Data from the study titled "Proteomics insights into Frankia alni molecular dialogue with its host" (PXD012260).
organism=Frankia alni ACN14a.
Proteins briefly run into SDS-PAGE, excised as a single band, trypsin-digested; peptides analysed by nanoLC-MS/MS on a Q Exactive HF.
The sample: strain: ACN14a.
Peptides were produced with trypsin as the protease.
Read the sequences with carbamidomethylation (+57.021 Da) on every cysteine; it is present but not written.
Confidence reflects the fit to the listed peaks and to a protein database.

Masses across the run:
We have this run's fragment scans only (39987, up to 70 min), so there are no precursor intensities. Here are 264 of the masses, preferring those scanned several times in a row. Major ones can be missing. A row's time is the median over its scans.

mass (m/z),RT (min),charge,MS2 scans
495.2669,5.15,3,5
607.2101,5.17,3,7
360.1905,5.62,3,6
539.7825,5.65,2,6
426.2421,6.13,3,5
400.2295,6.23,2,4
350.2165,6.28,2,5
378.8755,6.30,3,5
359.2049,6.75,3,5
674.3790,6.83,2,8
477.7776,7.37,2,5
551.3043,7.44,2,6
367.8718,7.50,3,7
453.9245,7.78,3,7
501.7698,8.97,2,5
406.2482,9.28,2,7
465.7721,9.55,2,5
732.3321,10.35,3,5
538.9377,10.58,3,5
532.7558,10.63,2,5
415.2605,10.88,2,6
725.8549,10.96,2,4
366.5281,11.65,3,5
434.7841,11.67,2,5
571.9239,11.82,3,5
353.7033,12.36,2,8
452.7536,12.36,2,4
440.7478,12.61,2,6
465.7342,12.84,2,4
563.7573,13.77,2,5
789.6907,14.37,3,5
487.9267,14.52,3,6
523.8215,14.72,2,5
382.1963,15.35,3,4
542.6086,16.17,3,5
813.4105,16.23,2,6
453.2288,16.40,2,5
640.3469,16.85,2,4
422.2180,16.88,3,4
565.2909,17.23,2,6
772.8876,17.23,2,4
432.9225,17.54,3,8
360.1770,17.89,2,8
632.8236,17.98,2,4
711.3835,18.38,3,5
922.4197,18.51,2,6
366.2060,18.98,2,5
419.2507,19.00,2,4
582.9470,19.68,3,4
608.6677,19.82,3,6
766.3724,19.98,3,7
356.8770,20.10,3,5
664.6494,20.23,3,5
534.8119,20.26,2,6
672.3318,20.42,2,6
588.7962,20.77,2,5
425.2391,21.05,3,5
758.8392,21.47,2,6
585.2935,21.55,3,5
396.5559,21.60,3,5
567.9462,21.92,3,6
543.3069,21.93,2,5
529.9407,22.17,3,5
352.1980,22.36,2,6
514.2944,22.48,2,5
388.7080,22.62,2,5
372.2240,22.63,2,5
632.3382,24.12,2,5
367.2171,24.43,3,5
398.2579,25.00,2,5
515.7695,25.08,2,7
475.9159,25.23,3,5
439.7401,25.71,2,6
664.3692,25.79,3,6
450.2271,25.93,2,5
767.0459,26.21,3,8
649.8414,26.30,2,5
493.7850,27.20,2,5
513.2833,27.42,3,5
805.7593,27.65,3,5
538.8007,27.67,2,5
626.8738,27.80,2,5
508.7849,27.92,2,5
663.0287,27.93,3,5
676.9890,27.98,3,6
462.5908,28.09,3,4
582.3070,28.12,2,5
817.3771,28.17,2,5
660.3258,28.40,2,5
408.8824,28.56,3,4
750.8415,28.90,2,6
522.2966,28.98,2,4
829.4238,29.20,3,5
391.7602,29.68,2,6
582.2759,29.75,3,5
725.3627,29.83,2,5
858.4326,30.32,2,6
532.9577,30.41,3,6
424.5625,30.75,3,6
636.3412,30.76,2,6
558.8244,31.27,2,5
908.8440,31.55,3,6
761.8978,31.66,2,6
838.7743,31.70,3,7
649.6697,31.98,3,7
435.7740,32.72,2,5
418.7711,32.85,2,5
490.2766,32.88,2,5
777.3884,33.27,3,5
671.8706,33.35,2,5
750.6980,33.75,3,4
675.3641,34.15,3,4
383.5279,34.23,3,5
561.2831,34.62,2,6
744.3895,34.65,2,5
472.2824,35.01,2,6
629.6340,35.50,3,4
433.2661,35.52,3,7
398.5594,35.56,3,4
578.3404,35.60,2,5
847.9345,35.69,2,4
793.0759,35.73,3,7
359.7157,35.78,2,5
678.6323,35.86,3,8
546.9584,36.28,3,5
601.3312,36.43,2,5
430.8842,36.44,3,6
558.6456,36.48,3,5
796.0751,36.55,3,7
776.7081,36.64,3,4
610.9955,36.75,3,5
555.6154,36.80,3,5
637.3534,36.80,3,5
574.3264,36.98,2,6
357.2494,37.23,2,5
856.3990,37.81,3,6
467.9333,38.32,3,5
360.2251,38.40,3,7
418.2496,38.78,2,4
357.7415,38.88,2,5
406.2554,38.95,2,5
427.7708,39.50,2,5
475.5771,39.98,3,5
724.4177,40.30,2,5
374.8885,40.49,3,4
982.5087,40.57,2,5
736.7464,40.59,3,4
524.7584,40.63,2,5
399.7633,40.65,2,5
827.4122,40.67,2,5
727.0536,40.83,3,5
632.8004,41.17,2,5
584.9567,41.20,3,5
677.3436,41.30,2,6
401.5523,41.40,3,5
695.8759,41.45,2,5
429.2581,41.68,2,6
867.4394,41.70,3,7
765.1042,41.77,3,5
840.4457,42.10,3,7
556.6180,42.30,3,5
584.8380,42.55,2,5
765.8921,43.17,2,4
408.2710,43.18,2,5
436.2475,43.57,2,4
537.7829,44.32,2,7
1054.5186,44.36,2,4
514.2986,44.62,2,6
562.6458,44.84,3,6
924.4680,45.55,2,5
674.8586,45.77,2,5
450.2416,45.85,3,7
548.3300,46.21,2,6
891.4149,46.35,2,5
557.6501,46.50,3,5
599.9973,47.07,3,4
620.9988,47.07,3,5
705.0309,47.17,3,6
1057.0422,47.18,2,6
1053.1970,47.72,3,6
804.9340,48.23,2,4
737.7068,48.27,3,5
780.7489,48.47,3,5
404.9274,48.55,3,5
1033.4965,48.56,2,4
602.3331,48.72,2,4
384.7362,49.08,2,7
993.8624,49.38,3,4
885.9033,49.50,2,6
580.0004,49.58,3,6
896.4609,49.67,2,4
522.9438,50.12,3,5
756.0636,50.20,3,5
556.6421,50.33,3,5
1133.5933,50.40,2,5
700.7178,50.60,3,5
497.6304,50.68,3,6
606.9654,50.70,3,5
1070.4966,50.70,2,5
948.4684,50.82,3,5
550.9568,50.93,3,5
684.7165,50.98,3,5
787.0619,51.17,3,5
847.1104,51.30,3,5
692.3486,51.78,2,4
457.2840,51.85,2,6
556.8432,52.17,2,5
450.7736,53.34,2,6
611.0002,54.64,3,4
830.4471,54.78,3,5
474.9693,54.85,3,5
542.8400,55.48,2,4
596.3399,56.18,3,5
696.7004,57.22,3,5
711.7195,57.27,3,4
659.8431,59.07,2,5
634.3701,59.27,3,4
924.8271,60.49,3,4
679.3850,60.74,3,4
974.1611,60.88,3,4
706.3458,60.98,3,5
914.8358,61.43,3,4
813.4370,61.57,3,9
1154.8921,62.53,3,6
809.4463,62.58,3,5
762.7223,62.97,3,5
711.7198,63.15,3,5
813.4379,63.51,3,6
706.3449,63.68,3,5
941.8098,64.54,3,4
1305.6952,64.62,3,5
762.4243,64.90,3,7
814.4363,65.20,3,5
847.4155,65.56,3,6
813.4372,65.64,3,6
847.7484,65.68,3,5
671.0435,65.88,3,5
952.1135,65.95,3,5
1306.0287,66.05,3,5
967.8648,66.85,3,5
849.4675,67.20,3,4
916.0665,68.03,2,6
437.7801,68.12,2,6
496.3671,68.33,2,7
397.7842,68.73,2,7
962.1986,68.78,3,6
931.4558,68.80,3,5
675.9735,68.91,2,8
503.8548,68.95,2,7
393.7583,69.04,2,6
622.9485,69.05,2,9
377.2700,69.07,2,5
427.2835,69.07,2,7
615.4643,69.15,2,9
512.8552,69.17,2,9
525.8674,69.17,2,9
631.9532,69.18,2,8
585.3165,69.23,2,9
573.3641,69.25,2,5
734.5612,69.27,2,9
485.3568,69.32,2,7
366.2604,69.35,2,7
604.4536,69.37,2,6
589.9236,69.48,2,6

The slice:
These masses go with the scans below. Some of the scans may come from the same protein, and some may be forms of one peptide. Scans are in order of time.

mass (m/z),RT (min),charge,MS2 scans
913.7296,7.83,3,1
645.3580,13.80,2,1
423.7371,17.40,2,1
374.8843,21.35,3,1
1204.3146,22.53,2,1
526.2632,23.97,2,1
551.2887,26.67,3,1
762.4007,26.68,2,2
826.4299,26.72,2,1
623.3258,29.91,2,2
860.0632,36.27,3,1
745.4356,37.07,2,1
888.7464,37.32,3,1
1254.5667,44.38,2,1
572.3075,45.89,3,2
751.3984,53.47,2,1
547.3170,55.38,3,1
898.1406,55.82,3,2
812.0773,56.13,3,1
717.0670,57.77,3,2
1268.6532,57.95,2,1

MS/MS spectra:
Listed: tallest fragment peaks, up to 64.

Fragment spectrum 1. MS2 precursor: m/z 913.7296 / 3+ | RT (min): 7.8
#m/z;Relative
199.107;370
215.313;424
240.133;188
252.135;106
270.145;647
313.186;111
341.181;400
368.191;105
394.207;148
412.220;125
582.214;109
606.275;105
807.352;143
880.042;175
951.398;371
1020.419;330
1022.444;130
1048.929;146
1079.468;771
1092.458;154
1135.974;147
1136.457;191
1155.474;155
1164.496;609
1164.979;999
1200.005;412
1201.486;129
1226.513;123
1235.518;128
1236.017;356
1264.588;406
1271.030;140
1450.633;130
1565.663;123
Assignment: TPAAAGSSGGSGSADDADGKGAGSGGSGSGGSGGK (confidence 90%)
Marked peaks:
199.107: b(2)
240.133: int PAA
252.135: b(3)-18
270.145: b(3)
313.186: a(4)
341.181: b(4)
368.191: int PAAAG
394.207: b(5)-18
412.220: b(5)
606.275: y(8)
807.352: y(11)
880.042: y(34)^3
951.398: y(13)
1020.419: y(26)^2
1022.444: y(14)
1048.929: y(27)^2
1079.468: y(15)
1092.458: y(28)^2
1135.974: y(29)^2
1155.474: y(30)-18^2
1164.496: y(30)^2
1200.005: y(31)^2
1226.513: y(32)-18^2
1235.518: y(32)^2
1236.017: y(32)^2 13C
1264.588: y(17)
1271.030: y(33)^2
1450.633: y(19)
1565.663: y(20)

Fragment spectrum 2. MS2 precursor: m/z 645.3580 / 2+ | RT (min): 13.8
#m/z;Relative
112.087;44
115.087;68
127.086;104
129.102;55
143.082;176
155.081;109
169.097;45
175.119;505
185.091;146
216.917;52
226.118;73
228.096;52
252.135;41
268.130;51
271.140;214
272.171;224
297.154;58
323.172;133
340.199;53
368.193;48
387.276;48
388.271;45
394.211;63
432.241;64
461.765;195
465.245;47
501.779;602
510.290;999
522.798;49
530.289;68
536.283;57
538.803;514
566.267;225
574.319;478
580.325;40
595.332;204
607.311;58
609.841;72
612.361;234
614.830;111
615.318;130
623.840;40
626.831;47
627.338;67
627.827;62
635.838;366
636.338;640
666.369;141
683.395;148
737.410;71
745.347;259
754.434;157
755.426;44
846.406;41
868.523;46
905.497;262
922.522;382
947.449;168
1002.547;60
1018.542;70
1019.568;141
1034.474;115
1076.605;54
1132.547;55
Assignment: AAAGPPAAAPSRPR (confidence 99%)
Marked peaks:
112.087: imm R-17
115.087: a(2)
127.086: int GP-28
143.082: b(2)
155.081: int GP
169.097: int PA
175.119: y(1)
185.091: int PS
226.118: int AGP
252.135: int GPP
271.140: b(4)
272.171: y(2)
297.154: int AAGP
323.172: int AGPP
340.199: a(5)
368.193: b(5)
461.765: y(9)^2
465.245: b(6)
501.779: y(10)-17^2
510.290: y(10)^2
530.289: y(11)-17^2
536.283: b(7)
538.803: y(11)^2
574.319: y(12)^2
595.332: y(5)-17
609.841: y(13)^2
612.361: y(5)
666.369: y(6)-17
683.395: y(6)
737.410: y(7)-17
754.434: y(7)
905.497: y(9)-17
922.522: y(9)
1002.547: y(10)-17
1018.542: b(12)
1019.568: y(10)
1076.605: y(11)

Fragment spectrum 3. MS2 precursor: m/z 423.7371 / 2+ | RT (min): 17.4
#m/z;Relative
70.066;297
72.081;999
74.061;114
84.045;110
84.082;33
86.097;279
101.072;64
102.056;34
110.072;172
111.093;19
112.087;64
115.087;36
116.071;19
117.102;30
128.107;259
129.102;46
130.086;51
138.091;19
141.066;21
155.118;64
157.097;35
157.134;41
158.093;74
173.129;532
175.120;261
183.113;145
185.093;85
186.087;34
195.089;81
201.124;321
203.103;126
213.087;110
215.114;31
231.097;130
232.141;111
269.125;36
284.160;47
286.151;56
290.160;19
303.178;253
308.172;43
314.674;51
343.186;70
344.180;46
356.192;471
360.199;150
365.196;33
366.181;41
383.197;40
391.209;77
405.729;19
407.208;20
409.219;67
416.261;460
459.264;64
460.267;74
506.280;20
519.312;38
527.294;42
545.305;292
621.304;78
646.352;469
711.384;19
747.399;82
Assignment: VTTEIAGR (confidence 99%)
Marked peaks:
72.081: imm V
74.061: imm T
84.045: imm E-18
86.097: imm L/I
102.056: imm E
112.087: imm R-17
158.093: y(1)-17
173.129: a(2)
175.120: y(1)
183.113: b(2)-18
185.093: int TT-18
201.124: b(2)
203.103: int TT
213.087: int TE-18
215.114: y(2)-17
231.097: int TE
232.141: y(2)
284.160: b(3)-18
286.151: y(3)-17
303.178: y(3)
314.674: y(6)-18^2
344.180: int TEI
365.196: y(7)-18^2
416.261: y(4)
527.294: y(5)-18
545.305: y(5)
646.352: y(6)
747.399: y(7)
Probable second peptide in the scan: HGLTPDGQVGQR [z=3] - b(2) 195.089, b(3) 308.172, y(3) 360.199, b(4) 409.219, y(4) 459.264

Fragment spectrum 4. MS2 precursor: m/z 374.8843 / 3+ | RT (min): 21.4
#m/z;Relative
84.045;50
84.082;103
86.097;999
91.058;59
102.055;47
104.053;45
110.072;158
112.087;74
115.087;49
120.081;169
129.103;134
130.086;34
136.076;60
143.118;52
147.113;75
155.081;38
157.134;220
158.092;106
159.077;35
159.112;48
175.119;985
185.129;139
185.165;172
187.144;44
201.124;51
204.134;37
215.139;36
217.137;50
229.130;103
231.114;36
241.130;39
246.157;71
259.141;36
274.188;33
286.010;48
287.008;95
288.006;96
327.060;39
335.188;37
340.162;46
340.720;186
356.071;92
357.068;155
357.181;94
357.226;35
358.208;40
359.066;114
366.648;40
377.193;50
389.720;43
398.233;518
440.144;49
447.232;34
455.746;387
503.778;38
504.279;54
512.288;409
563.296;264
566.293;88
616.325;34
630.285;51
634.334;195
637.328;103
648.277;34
Assignment: VLDDRLHVR (confidence 99%)
Marked peaks:
86.097: imm L/I
110.072: imm H
112.087: imm R-17
158.092: y(1)-17
175.119: y(1)
185.165: a(2)
274.188: y(2)
340.720: y(5)^2
389.720: y(6)-17^2
398.233: y(6)^2
447.232: y(7)-17^2
455.746: y(7)^2
503.778: y(8)-17^2
512.288: y(8)^2

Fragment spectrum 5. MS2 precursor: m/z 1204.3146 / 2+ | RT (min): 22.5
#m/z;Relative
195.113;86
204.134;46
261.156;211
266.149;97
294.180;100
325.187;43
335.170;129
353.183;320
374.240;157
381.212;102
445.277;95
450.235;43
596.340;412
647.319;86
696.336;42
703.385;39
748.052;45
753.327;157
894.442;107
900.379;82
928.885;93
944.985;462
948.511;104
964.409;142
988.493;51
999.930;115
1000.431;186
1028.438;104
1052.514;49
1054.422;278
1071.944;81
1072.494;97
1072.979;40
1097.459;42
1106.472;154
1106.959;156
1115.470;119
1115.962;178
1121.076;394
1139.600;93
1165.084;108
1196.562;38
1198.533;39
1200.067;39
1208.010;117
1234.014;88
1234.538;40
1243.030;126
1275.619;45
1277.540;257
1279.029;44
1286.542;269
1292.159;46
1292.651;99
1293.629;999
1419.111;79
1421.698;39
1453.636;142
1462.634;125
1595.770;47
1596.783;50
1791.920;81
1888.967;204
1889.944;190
Assignment: unassigned

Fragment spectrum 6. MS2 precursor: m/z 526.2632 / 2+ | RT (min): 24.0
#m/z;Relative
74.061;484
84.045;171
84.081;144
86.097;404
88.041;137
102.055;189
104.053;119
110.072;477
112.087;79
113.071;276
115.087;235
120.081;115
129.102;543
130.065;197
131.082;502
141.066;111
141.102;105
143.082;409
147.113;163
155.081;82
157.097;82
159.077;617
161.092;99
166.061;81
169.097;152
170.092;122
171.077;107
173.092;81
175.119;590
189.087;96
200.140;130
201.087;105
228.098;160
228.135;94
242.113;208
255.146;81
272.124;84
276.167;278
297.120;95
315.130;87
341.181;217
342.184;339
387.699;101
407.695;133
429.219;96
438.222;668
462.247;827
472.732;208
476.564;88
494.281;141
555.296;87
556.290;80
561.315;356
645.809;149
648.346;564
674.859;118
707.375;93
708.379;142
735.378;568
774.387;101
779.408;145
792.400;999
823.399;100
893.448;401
Assignment: ASTGSSVWTR (confidence 99%)
Marked peaks:
74.061: imm T
112.087: imm R-17
131.082: a(2)
141.066: b(2)-18
159.077: b(2)
161.092: int ST-28
171.077: int ST-18
175.119: y(1)
189.087: int ST
242.113: b(3)-18
276.167: y(2)
387.699: y(7)-18^2
438.222: y(8)-18^2
462.247: y(3)
561.315: y(4)
648.346: y(5)
735.378: y(6)
774.387: y(7)-18
792.400: y(7)
893.448: y(8)

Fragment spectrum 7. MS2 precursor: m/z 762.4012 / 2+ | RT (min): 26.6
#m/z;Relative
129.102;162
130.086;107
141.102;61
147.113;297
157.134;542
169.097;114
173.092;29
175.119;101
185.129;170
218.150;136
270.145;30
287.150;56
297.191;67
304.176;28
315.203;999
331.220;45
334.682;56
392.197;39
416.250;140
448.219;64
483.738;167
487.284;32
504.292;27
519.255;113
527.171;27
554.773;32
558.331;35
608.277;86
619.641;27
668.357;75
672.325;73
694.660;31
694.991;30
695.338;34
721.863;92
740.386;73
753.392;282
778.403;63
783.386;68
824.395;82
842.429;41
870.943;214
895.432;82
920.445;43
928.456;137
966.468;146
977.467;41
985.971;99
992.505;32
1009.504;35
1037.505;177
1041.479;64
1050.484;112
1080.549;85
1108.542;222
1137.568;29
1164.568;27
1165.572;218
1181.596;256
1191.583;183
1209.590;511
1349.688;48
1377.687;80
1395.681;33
Assignment: FREVYEAAAATPAK (confidence 90%)
Marked peaks:
129.102: y(1)-18
130.086: y(1)-17
141.102: int PA-28
147.113: y(1)
169.097: int PA
173.092: int AT
218.150: y(2)
270.145: int ATP
287.150: b(2)-17
297.191: y(3)-18
304.176: b(2)
315.203: y(3)
416.250: y(4)
448.219: b(7)^2
483.738: b(8)^2
487.284: y(5)
519.255: b(9)^2
554.773: b(10)^2
753.392: p-18^2
824.395: b(6)
895.432: b(7)
966.468: b(8)
992.505: y(10)
1009.504: a(9)
1037.505: b(9)
1080.549: a(10)
1108.542: b(10)
1181.596: a(11)
1191.583: b(11)-18
1209.590: b(11)
1349.688: a(13)
1377.687: b(13)

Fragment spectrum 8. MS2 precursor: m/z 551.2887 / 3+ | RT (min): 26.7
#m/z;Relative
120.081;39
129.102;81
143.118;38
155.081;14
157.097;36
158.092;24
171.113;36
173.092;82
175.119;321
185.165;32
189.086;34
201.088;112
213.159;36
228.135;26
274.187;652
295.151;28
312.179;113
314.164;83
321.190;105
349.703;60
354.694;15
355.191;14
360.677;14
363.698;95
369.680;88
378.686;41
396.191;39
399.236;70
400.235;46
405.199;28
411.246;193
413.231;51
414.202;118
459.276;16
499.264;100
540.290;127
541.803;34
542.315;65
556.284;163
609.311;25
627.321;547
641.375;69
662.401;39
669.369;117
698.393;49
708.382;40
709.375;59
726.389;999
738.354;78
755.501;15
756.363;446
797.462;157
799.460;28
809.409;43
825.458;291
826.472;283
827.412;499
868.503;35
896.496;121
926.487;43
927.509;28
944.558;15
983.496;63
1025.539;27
Assignment: QRVDGLGVAESEVHR (confidence 99%)
Marked peaks:
129.102: int GV-28
143.118: int GL-28
157.097: int GV
158.092: y(1)-17
171.113: int GL
173.092: int AE-28
175.119: y(1)
201.088: int AE
228.135: int GLG
295.151: y(2)-17
312.179: y(2)
314.164: y(5)^2
354.694: b(7)-18^2
363.698: b(7)^2
369.680: y(6)-18^2
378.686: y(6)^2
405.199: y(7)-18^2
411.246: y(3)
413.231: b(8)^2
414.202: y(7)^2
499.264: b(4)
540.290: y(4)
556.284: b(5)
609.311: y(5)-18
627.321: y(5)
641.375: a(6)
669.369: b(6)
698.393: a(7)
708.382: b(7)-18
726.389: b(7)
738.354: y(6)-18
756.363: y(6)
797.462: a(8)
825.458: b(8)
868.503: a(9)
896.496: b(9)
983.496: y(9)
1025.539: b(10)

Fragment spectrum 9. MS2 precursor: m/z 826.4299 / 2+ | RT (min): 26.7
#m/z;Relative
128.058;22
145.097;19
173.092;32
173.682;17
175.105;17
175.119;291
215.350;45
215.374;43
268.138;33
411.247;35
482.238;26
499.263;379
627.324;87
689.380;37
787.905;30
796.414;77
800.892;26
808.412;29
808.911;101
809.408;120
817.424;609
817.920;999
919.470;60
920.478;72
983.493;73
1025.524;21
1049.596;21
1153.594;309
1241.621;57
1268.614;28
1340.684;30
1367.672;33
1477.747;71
The same neutral mass as scan 8, at another charge and at about the same time. Shared peaks include that scan's b(4), b(10), y(1), y(3), y(5) and y(9).
Assignment: QRVDGLGVAESEVHR (confidence 99%)
Marked peaks:
175.119: y(1)
268.138: b(2)-17
411.247: y(3)
482.238: b(4)-17
499.263: b(4)
627.324: y(5)
817.424: p-18^2
817.920: p-17^2
983.493: y(9)
1025.524: b(10)
1153.594: y(11)
1241.621: b(12)
1268.614: y(12)
1340.684: b(13)
1367.672: y(13)
1477.747: b(14)

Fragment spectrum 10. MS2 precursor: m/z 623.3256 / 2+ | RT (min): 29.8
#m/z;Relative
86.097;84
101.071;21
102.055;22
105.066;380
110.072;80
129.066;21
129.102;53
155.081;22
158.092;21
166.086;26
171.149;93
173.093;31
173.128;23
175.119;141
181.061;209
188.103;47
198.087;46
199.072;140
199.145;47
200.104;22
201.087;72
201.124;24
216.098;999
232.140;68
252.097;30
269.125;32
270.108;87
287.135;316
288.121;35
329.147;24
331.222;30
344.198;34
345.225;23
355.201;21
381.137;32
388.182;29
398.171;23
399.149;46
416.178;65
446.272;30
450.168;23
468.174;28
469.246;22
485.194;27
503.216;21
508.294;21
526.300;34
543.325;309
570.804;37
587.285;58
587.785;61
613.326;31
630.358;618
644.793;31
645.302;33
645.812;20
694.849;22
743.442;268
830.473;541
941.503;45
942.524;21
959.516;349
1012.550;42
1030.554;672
Assignment: SQAESISPTLGR (confidence 99%)
Marked peaks:
86.097: imm L/I
101.071: imm Q
102.055: imm E
158.092: y(1)-17
173.093: int AE-28
173.128: int SI-28
175.119: y(1)
188.103: a(2)
198.087: b(2)-18
199.072: b(2)-17
200.104: int QA
201.087: int AE
201.124: int SI
216.098: b(2)
232.140: y(2)
269.125: b(3)-18
270.108: b(3)-17
287.135: b(3)
288.121: int AES
329.147: int QAE
345.225: y(3)
388.182: a(4)
398.171: b(4)-18
399.149: b(4)-17
416.178: b(4)
446.272: y(4)
485.194: b(5)-18
526.300: y(5)-17
543.325: y(5)
570.804: y(11)-18^2
613.326: y(6)-17
630.358: y(6)
743.442: y(7)
830.473: y(8)
941.503: y(9)-18
959.516: y(9)
1012.550: y(10)-18
1030.554: y(10)

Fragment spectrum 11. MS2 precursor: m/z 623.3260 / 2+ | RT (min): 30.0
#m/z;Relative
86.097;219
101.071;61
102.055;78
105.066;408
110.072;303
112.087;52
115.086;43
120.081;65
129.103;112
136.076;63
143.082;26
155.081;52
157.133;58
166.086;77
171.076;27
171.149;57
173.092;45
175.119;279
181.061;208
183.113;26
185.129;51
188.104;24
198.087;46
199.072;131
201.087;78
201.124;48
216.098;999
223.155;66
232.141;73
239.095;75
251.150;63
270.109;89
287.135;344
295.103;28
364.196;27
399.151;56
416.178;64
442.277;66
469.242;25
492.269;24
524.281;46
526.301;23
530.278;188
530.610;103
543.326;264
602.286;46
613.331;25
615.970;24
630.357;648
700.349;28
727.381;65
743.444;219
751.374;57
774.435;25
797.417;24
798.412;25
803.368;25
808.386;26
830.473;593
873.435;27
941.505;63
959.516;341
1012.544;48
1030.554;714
Same precursor as scan 10 and at about the same time. Recurring here: scan 10's y(1), y(2), y(5), y(6), y(7), y(8), y(9) and y(10).
Assignment: SQAESISPTLGR (confidence 99%)
Marked peaks:
86.097: imm L/I
101.071: imm Q
102.055: imm E
112.087: imm R-17
173.092: int AE-28
175.119: y(1)
183.113: int SI-18
188.104: a(2)
198.087: b(2)-18
199.072: b(2)-17
201.087: int AE
201.124: int SI
216.098: b(2)
232.141: y(2)
270.109: b(3)-17
287.135: b(3)
399.151: b(4)-17
416.178: b(4)
526.301: y(5)-17
543.326: y(5)
613.331: y(6)-17
630.357: y(6)
743.444: y(7)
830.473: y(8)
941.505: y(9)-18
959.516: y(9)
1012.544: y(10)-18
1030.554: y(10)

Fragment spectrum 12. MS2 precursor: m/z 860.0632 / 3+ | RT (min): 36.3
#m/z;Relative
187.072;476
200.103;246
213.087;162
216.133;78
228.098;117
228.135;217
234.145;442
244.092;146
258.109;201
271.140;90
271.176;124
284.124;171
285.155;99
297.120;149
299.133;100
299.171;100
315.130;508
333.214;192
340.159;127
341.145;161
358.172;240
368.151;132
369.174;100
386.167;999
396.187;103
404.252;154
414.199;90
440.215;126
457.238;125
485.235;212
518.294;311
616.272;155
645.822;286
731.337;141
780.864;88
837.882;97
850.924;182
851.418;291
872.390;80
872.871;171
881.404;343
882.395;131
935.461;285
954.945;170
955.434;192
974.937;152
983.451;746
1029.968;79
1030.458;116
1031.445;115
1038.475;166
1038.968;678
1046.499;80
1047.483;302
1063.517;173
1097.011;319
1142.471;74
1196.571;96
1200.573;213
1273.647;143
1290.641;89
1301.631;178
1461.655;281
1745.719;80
Assignment: DAAGAVQGFSNVCTHQGCTVNAVSK (confidence 99%)
Marked peaks:
187.072: b(2)
200.103: int AAG
216.133: y(2)-18
228.135: int VQ
234.145: y(2)
258.109: b(3)
271.140: int AAGA
285.155: int VQG
297.120: b(4)-18
299.171: int AVQ
315.130: b(4)
333.214: y(3)
358.172: a(5)
386.167: b(5)
404.252: y(4)
457.238: a(6)
485.235: b(6)
518.294: y(5)
731.337: y(13)^2
780.864: y(14)^2
837.882: y(15)^2
872.390: y(16)-18^2
881.404: y(16)^2
935.461: y(9)
954.945: y(17)^2
974.937: y(18)-17^2
983.451: y(18)^2
1038.475: y(19)-18^2
1038.968: y(19)-17^2
1046.499: y(10)-17
1047.483: y(19)^2
1063.517: y(10)
1097.011: y(20)^2
1196.571: y(23)^2
1200.573: y(11)
1301.631: y(12)
1461.655: y(13)

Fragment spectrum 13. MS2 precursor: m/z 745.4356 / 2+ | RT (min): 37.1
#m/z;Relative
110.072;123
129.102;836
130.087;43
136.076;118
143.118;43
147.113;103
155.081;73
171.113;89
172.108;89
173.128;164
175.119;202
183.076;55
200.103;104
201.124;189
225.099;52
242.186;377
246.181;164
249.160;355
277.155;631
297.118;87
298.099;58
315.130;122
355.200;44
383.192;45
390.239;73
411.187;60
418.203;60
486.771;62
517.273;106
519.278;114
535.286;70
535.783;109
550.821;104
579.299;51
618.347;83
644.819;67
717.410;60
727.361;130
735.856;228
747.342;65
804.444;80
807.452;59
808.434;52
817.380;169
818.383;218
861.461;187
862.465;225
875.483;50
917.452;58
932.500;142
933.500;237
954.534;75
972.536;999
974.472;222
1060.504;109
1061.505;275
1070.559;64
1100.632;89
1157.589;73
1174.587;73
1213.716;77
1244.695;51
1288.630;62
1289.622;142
Assignment: YLLKPASVVGTDVK (confidence 99%)
Marked peaks:
129.102: y(1)-18
130.087: y(1)-17
136.076: imm Y
147.113: y(1)
246.181: y(2)
249.160: a(2)
277.155: b(2)
355.200: int PASV
390.239: b(3)
486.771: y(10)^2
519.278: y(5)
550.821: y(11)^2
618.347: y(6)
717.410: y(7)
804.444: y(8)
875.483: y(9)
954.534: y(10)-18
972.536: y(10)
1100.632: y(11)
1213.716: y(12)
1244.695: b(12)
Probable second peptide in the scan: QADLSGVANDVAGDR [z=2] - y(1) 175.119, b(2) 200.103, b(3) 315.130, y(4) 418.203, y(5) 517.273, y(8) 817.380, y(11) 1060.504

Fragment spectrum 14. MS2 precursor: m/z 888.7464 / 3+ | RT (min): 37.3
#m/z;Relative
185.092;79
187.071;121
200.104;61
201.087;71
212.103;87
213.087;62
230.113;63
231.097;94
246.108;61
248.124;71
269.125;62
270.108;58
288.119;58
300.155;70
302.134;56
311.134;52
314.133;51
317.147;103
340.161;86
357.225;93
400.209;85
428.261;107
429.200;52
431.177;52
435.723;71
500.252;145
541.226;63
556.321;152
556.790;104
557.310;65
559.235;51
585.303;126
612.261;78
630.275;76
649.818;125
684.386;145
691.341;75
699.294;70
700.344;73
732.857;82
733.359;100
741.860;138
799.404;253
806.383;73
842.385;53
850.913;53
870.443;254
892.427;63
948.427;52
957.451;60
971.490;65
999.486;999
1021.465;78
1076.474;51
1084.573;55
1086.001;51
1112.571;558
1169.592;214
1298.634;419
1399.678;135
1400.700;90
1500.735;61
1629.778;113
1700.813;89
Assignment: RTVAQQDAELGETTEATEEAGAASASA (confidence 99%)
Marked peaks:
187.071: int DA
200.104: int AQ
201.087: int AE
213.087: int ET-18
230.113: y(3)-18
231.097: int ET
246.108: int SAS
248.124: y(3)
270.108: int GET-18
288.119: int GET
300.155: int ELG
302.134: int TEA
317.147: y(4)-18
357.225: b(3)
400.209: b(7)^2
428.261: b(4)
429.200: int DAEL
431.177: int EATE
435.723: b(8)^2
500.252: b(9)^2
556.321: b(5)
556.790: b(10)^2
585.303: b(11)^2
649.818: b(12)^2
684.386: b(6)
691.341: b(13)-18^2
700.344: b(13)^2
741.860: b(14)-18^2
799.404: b(7)
806.383: b(15)-18^2
842.385: b(16)-17^2
850.913: b(16)^2
870.443: b(8)
892.427: b(17)-18^2
957.451: b(18)-17^2
971.490: a(9)
999.486: b(9)
1021.465: b(19)-18^2
1084.573: a(10)
1086.001: b(21)-17^2
1112.571: b(10)
1169.592: b(11)
1298.634: b(12)
1399.678: b(13)
1500.735: b(14)
1629.778: b(15)
1700.813: b(16)

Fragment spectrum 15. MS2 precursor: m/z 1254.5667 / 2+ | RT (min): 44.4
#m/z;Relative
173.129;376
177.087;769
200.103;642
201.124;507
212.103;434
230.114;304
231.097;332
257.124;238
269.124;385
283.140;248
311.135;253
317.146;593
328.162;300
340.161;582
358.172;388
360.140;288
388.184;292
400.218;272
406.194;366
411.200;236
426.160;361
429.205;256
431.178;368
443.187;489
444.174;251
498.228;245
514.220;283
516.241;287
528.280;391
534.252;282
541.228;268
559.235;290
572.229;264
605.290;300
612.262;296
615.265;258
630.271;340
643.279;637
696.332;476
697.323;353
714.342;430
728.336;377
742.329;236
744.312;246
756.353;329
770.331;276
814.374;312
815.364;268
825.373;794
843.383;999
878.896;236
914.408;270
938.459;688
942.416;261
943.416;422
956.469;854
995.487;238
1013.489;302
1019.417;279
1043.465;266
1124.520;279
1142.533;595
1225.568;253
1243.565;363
Against scan 14, the neutral mass is about 156.10 Da lighter. Moved by the same mass: scan 14's b(3) to 201.124 (b(2) here), b(5) to 400.218 (b(4) here), b(6) to 528.280 (b(5) here), b(8) to 714.342 (b(7) here), b(9) to 843.383 (b(8) here).
Assignment: TVAQQDAELGETTEATEEAGAASASA (confidence 99%)
Marked peaks:
173.129: a(2)
177.087: y(2)
200.103: int AQ
201.124: b(2)
230.114: y(3)-18
231.097: int ET
257.124: int QQ
317.146: y(4)-18
328.162: int AQQ
360.140: int TEE
388.184: y(5)-18
400.218: b(4)
406.194: y(5)
431.178: int EATE
443.187: int AQQD
444.174: int QDAE
516.241: y(7)-18
528.280: b(5)
534.252: y(7)
605.290: y(8)
696.332: b(7)-18
697.323: b(7)-17
714.342: b(7)
825.373: b(8)-18
843.383: b(8)
938.459: b(9)-18
956.469: b(9)
995.487: b(10)-18
1013.489: b(10)
1124.520: b(11)-18
1142.533: b(11)
1225.568: b(12)-18

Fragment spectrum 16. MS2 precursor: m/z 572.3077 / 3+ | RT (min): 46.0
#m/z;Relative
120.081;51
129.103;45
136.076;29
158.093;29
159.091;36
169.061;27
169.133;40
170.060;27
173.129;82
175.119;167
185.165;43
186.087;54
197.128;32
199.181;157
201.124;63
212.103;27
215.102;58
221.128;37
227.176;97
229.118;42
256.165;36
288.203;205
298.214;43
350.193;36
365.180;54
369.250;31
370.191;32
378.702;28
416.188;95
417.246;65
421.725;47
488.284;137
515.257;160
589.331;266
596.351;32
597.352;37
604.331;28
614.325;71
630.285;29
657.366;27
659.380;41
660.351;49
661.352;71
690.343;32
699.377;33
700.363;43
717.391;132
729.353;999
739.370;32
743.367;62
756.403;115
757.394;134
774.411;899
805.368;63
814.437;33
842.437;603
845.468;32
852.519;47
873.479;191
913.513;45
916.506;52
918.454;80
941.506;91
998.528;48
Assignment: GRSDVVDLVGQTAELR (confidence 99%)
Marked peaks:
158.093: y(1)-17
175.119: y(1)
186.087: int GQ
201.124: int DL-28
215.102: int DV
229.118: int DL
288.203: y(2)
350.193: y(6)-18^2
365.180: b(7)^2
378.702: y(7)-18^2
416.188: b(4)
417.246: y(3)
421.725: b(8)^2
488.284: y(4)
515.257: b(5)
589.331: y(5)
614.325: b(6)
699.377: y(6)-18
700.363: y(6)-17
717.391: y(6)
729.353: b(7)
756.403: y(7)-18
774.411: y(7)
814.437: a(8)
842.437: b(8)
873.479: y(8)
913.513: a(9)
941.506: b(9)
998.528: b(10)

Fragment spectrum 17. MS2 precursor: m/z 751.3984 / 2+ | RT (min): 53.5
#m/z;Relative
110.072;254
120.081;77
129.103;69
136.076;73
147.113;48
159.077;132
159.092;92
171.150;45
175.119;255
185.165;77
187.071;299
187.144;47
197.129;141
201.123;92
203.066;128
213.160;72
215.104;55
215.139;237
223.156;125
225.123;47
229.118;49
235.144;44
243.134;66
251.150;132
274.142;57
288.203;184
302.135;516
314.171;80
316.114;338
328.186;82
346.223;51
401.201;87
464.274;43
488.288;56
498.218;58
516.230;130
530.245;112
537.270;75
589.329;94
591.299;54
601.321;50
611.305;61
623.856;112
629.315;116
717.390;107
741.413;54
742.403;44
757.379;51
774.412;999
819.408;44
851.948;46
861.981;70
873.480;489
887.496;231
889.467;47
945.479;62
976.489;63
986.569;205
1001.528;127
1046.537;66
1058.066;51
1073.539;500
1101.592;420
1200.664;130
Relative to scan 16, the neutral mass is about 213.12 Da lighter. The peaks in common include that scan's y(1), y(2), y(4), y(5), y(6), y(7) and y(8). Shifted by that mass: scan 16's b(4) to 203.066 (b(2) here), b(5) to 302.135 (b(3) here), b(6) to 401.201 (b(4) here), b(7) to 516.230 (b(5) here), b(8) to 629.315 (b(6) here).
Assignment: SDVVDLVGQTAELR (confidence 99%)
Marked peaks:
175.119: y(1)
185.165: int LV-28
201.123: int DL-28
203.066: b(2)
213.160: int LV
215.104: int DV
215.139: int EL-28
225.123: int EL-18
229.118: int DL
243.134: int EL
274.142: a(3)
288.203: y(2)
302.135: b(3)
314.171: int DVV
328.186: int VDL
401.201: b(4)
488.288: y(4)
498.218: b(5)-18
516.230: b(5)
589.329: y(5)
601.321: a(6)
611.305: b(6)-18
629.315: b(6)
717.390: y(6)
757.379: y(7)-17
774.412: y(7)
873.480: y(8)
986.569: y(9)
1101.592: y(10)
1200.664: y(11)

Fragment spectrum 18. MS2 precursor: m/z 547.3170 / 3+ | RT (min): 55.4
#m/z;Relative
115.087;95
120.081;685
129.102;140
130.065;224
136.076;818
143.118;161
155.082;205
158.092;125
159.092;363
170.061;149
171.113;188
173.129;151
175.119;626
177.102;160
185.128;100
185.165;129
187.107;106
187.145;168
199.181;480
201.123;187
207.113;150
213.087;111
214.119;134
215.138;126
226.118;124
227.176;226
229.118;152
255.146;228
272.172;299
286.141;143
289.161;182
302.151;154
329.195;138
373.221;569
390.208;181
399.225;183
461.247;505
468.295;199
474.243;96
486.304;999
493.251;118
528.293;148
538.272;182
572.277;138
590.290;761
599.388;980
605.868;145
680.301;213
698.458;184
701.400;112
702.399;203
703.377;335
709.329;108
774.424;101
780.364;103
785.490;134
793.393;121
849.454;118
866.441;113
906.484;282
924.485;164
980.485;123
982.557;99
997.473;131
Assignment: LGLDLQGGTSVILTPR (confidence 99%)
Marked peaks:
143.118: a(2)
158.092: y(1)-17
171.113: b(2)
175.119: y(1)
255.146: y(2)-17
272.172: y(2)
286.141: int GLD
373.221: y(3)
399.225: b(4)
468.295: y(4)-18
486.304: y(4)
599.388: y(5)
698.458: y(6)
785.490: y(7)
924.485: b(10)-18
Probable second peptide in the scan: VNVLVPGAIATDFGGGR [z=3] - b(2) 214.119, y(3) 289.161, y(5) 493.251, y(7) 709.329, y(8) 780.364

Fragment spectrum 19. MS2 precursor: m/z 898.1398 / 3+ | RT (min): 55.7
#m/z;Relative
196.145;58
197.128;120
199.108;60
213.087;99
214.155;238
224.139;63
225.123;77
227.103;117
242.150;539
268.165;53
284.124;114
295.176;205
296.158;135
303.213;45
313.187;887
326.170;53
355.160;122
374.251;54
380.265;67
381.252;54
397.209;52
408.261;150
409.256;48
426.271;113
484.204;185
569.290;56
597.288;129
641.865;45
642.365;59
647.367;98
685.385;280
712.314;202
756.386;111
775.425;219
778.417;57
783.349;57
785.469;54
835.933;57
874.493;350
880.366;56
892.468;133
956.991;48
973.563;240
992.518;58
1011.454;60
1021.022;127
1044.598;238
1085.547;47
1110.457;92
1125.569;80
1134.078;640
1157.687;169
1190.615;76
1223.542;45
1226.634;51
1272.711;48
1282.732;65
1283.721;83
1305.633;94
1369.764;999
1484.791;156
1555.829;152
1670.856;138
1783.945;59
Assignment: QLALPEGAELDADPDLAVVQCLAKR (confidence 99%)
Marked peaks:
199.108: int PE-28
213.087: int DP
214.155: a(2)
224.139: b(2)-18
225.123: b(2)-17
227.103: int PE
242.150: b(2)
284.124: int PEG
295.176: b(3)-18
296.158: b(3)-17
303.213: y(2)
313.187: b(3)
326.170: int PDL
355.160: int PEGA
374.251: y(3)
397.209: int LPEG
408.261: b(4)-18
426.271: b(4)
484.204: int PEGAE
597.288: int PEGAEL
647.367: y(5)
685.385: y(12)^2
775.425: y(6)
778.417: y(14)^2
835.933: y(15)^2
874.493: y(7)
892.468: y(16)^2
956.991: y(17)^2
973.563: y(8)
992.518: y(18)^2
1021.022: y(19)^2
1044.598: y(9)
1085.547: y(20)^2
1134.078: y(21)^2
1157.687: y(10)
1190.615: y(22)^2
1272.711: y(11)
1305.633: b(13)-18
1369.764: y(12)
1484.791: y(13)
1555.829: y(14)
1670.856: y(15)
1783.945: y(16)

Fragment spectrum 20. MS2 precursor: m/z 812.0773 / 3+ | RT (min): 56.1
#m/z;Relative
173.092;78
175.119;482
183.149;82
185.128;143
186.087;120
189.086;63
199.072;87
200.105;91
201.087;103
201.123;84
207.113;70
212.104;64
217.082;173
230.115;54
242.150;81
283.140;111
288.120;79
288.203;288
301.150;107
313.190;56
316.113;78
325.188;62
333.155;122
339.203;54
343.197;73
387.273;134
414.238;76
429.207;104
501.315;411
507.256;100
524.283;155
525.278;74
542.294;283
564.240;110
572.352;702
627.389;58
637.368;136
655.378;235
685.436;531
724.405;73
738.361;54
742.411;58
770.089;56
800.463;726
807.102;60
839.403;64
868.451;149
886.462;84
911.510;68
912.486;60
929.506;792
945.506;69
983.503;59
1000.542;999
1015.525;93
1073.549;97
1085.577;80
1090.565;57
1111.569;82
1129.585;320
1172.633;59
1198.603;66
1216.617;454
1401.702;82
Assignment: IAGTAQISGSFGQSEAEDLANVLR (confidence 99%)
Marked peaks:
173.092: int TA
175.119: y(1)
185.128: b(2)
186.087: int GQ
189.086: int SE-28
199.072: int SE-18
200.105: int AQ
201.087: int EA
201.123: int IS
212.104: int AGT-18
217.082: int SE
230.115: int AGT
242.150: b(3)
283.140: int TAQ-18
288.120: int SEA
288.203: y(2)
301.150: int TAQ
313.190: int AQI
316.113: int AED
325.188: b(4)-18
333.155: int FGQ
343.197: b(4)
387.273: y(3)
414.238: b(5)
501.315: y(4)
524.283: b(6)-18
542.294: b(6)
572.352: y(5)
637.368: b(7)-18
655.378: b(7)
685.436: y(6)
724.405: b(8)-18
742.411: b(8)
800.463: y(7)
868.451: b(10)-18
886.462: b(10)
912.486: y(8)-17
929.506: y(8)
1000.542: y(9)
1015.525: b(11)-18
1111.569: y(10)-18
1129.585: y(10)
1198.603: y(11)-18
1216.617: y(11)
1401.702: y(13)

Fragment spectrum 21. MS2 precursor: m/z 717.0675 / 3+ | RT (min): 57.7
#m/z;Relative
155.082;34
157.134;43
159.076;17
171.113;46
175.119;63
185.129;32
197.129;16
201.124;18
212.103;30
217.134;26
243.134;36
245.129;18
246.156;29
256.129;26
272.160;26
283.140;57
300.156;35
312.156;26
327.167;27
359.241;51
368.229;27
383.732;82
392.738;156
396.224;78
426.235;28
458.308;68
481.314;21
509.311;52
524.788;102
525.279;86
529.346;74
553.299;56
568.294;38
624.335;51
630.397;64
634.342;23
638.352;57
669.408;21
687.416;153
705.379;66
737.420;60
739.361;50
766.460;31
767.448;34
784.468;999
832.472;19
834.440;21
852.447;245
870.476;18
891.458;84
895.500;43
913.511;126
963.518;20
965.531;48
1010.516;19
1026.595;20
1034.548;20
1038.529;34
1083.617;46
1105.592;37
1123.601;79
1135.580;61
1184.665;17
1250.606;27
Assignment: LPNAIEVDITGLEPGTAVLAR (confidence 99%)
Marked peaks:
155.082: int PG
157.134: int AI-28
159.076: int TG
171.113: int GL
175.119: y(1)
185.129: int AI
212.103: int PN
243.134: int IE
246.156: y(2)
256.129: int PGT
272.160: int ITG
283.140: int PNA
300.156: int GLE
327.167: int PGTA
359.241: y(3)
368.229: a(4)
383.732: y(8)-18^2
392.738: y(8)^2
396.224: b(4)
426.235: int PGTAV
458.308: y(4)
481.314: a(5)
509.311: b(5)
529.346: y(5)
624.335: int PNAIEV
630.397: y(6)
638.352: b(6)
669.408: y(7)-18
687.416: y(7)
737.420: b(7)
766.460: y(8)-18
767.448: y(8)-17
784.468: y(8)
834.440: b(8)-18
852.447: b(8)
895.500: y(9)-18
913.511: y(9)
965.531: b(9)
1026.595: y(10)
1083.617: y(11)
1105.592: b(11)-18
1123.601: b(11)
1184.665: y(12)

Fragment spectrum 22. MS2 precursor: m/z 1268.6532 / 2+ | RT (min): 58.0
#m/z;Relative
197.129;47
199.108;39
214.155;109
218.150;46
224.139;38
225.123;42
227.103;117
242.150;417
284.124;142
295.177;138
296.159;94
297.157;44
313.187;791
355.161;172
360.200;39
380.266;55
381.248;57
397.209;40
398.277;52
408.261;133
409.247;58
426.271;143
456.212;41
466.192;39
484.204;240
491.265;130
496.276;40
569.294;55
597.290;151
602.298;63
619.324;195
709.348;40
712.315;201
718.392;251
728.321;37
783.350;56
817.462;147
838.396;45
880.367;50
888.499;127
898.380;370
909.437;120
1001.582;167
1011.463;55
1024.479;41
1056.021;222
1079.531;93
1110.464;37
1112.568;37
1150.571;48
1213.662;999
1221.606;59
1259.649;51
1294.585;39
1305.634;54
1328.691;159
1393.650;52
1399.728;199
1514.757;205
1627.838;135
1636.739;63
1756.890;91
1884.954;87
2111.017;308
Compared with scan 19, this peptide measures about 156.11 Da lighter. The peaks in common include scan 19's b(2), b(3) and b(4). Shifted by that mass: that scan's y(3) to 218.150 (y(2) here), y(5) to 491.265 (y(4) here), y(6) to 619.324 (y(5) here), y(7) to 718.392 (y(6) here), y(8) to 817.462 (y(7) here).
Assignment: QLALPEGAELDADPDLAVVQCLAK (confidence 99%)
Marked peaks:
199.108: int PE-28
214.155: a(2)
218.150: y(2)
224.139: b(2)-18
225.123: b(2)-17
227.103: int PE
242.150: b(2)
284.124: int PEG
295.177: b(3)-18
296.159: b(3)-17
313.187: b(3)
355.161: int PEGA
397.209: int LPEG
398.277: a(4)
408.261: b(4)-18
409.247: b(4)-17
426.271: b(4)
484.204: int PEGAE
491.265: y(4)
496.276: int PDLAV
597.290: int PEGAEL
602.298: y(5)-17
619.324: y(5)
718.392: y(6)
817.462: y(7)
888.499: y(8)
1001.582: y(9)
1056.021: y(20)^2
1112.568: y(21)^2
1213.662: y(11)
1259.649: p-18^2
1305.634: b(13)-18
1328.691: y(12)
1399.728: y(13)
1514.757: y(14)
1627.838: y(15)
1756.890: y(16)
1884.954: y(18)
2111.017: y(20)

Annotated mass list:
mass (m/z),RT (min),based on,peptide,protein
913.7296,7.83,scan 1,TPAAAGSSGGSGSADDADGKGAGSGGSGSGGSGGK,Cytochrome bc1 complex Rieske iron-sulfur subunit (Q0RQB7)
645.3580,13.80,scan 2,AAAGPPAAAPSRPR,secD
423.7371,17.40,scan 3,VTTEIAGR,DUF445 domain-containing protein (Q0RHI4)
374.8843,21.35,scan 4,VLDDRLHVR,DUF445 domain-containing protein (Q0RHI4)
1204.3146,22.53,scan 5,not assigned,-
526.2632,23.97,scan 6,ASTGSSVWTR,secD
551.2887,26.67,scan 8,QRVDGLGVAESEVHR,secD
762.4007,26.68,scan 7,FREVYEAAAATPAK,secD
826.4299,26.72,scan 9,QRVDGLGVAESEVHR,secD
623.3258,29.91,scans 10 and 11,SQAESISPTLGR,secD
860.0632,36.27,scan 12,DAAGAVQGFSNVCTHQGCTVNAVSK,Cytochrome bc1 complex Rieske iron-sulfur subunit (Q0RQB7)
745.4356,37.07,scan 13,YLLKPASVVGTDVK,secD
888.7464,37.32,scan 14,RTVAQQDAELGETTEATEEAGAASASA,rplY
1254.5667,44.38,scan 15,TVAQQDAELGETTEATEEAGAASASA,rplY
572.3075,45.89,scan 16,GRSDVVDLVGQTAELR,secD
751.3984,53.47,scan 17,SDVVDLVGQTAELR,secD
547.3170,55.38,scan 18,LGLDLQGGTSVILTPR,secD
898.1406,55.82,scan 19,QLALPEGAELDADPDLAVVQCLAKR,rplY
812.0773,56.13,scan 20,IAGTAQISGSFGQSEAEDLANVLR,secD
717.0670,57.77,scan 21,LPNAIEVDITGLEPGTAVLAR,rplY
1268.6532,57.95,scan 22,QLALPEGAELDADPDLAVVQCLAK,rplY

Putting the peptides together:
- Scans 1 and 12: 2 peptides of Cytochrome bc1 complex Rieske iron-sulfur subunit (FRAAL1604, Q0RQB7). These scans cover residues 48-82 and 109-133 of its 176 residues.
- Scans 2, 6, 7, 8, 9, 10, 11, 13, 16, 17, 18 and 20: 10 peptides of Protein translocase subunit SecD (secD, Q0RNU3). These scans cover residues 8-17, 42-57, 78-92, 105-134, 325-338, 402-425, 436-447 and 630-643 of its 657 residues.
- Scans 3 and 4: 2 peptides of DUF445 domain-containing protein (FRAAL4400, Q0RHI4). These scans cover residues 142-149 and 190-198 of its 423 residues.
- Scans 14, 15, 19, 21 and 22: 5 peptides of Large ribosomal subunit protein bL25 (rplY, Q0RCD5). These scans cover residues 148-219 of its 219 residues.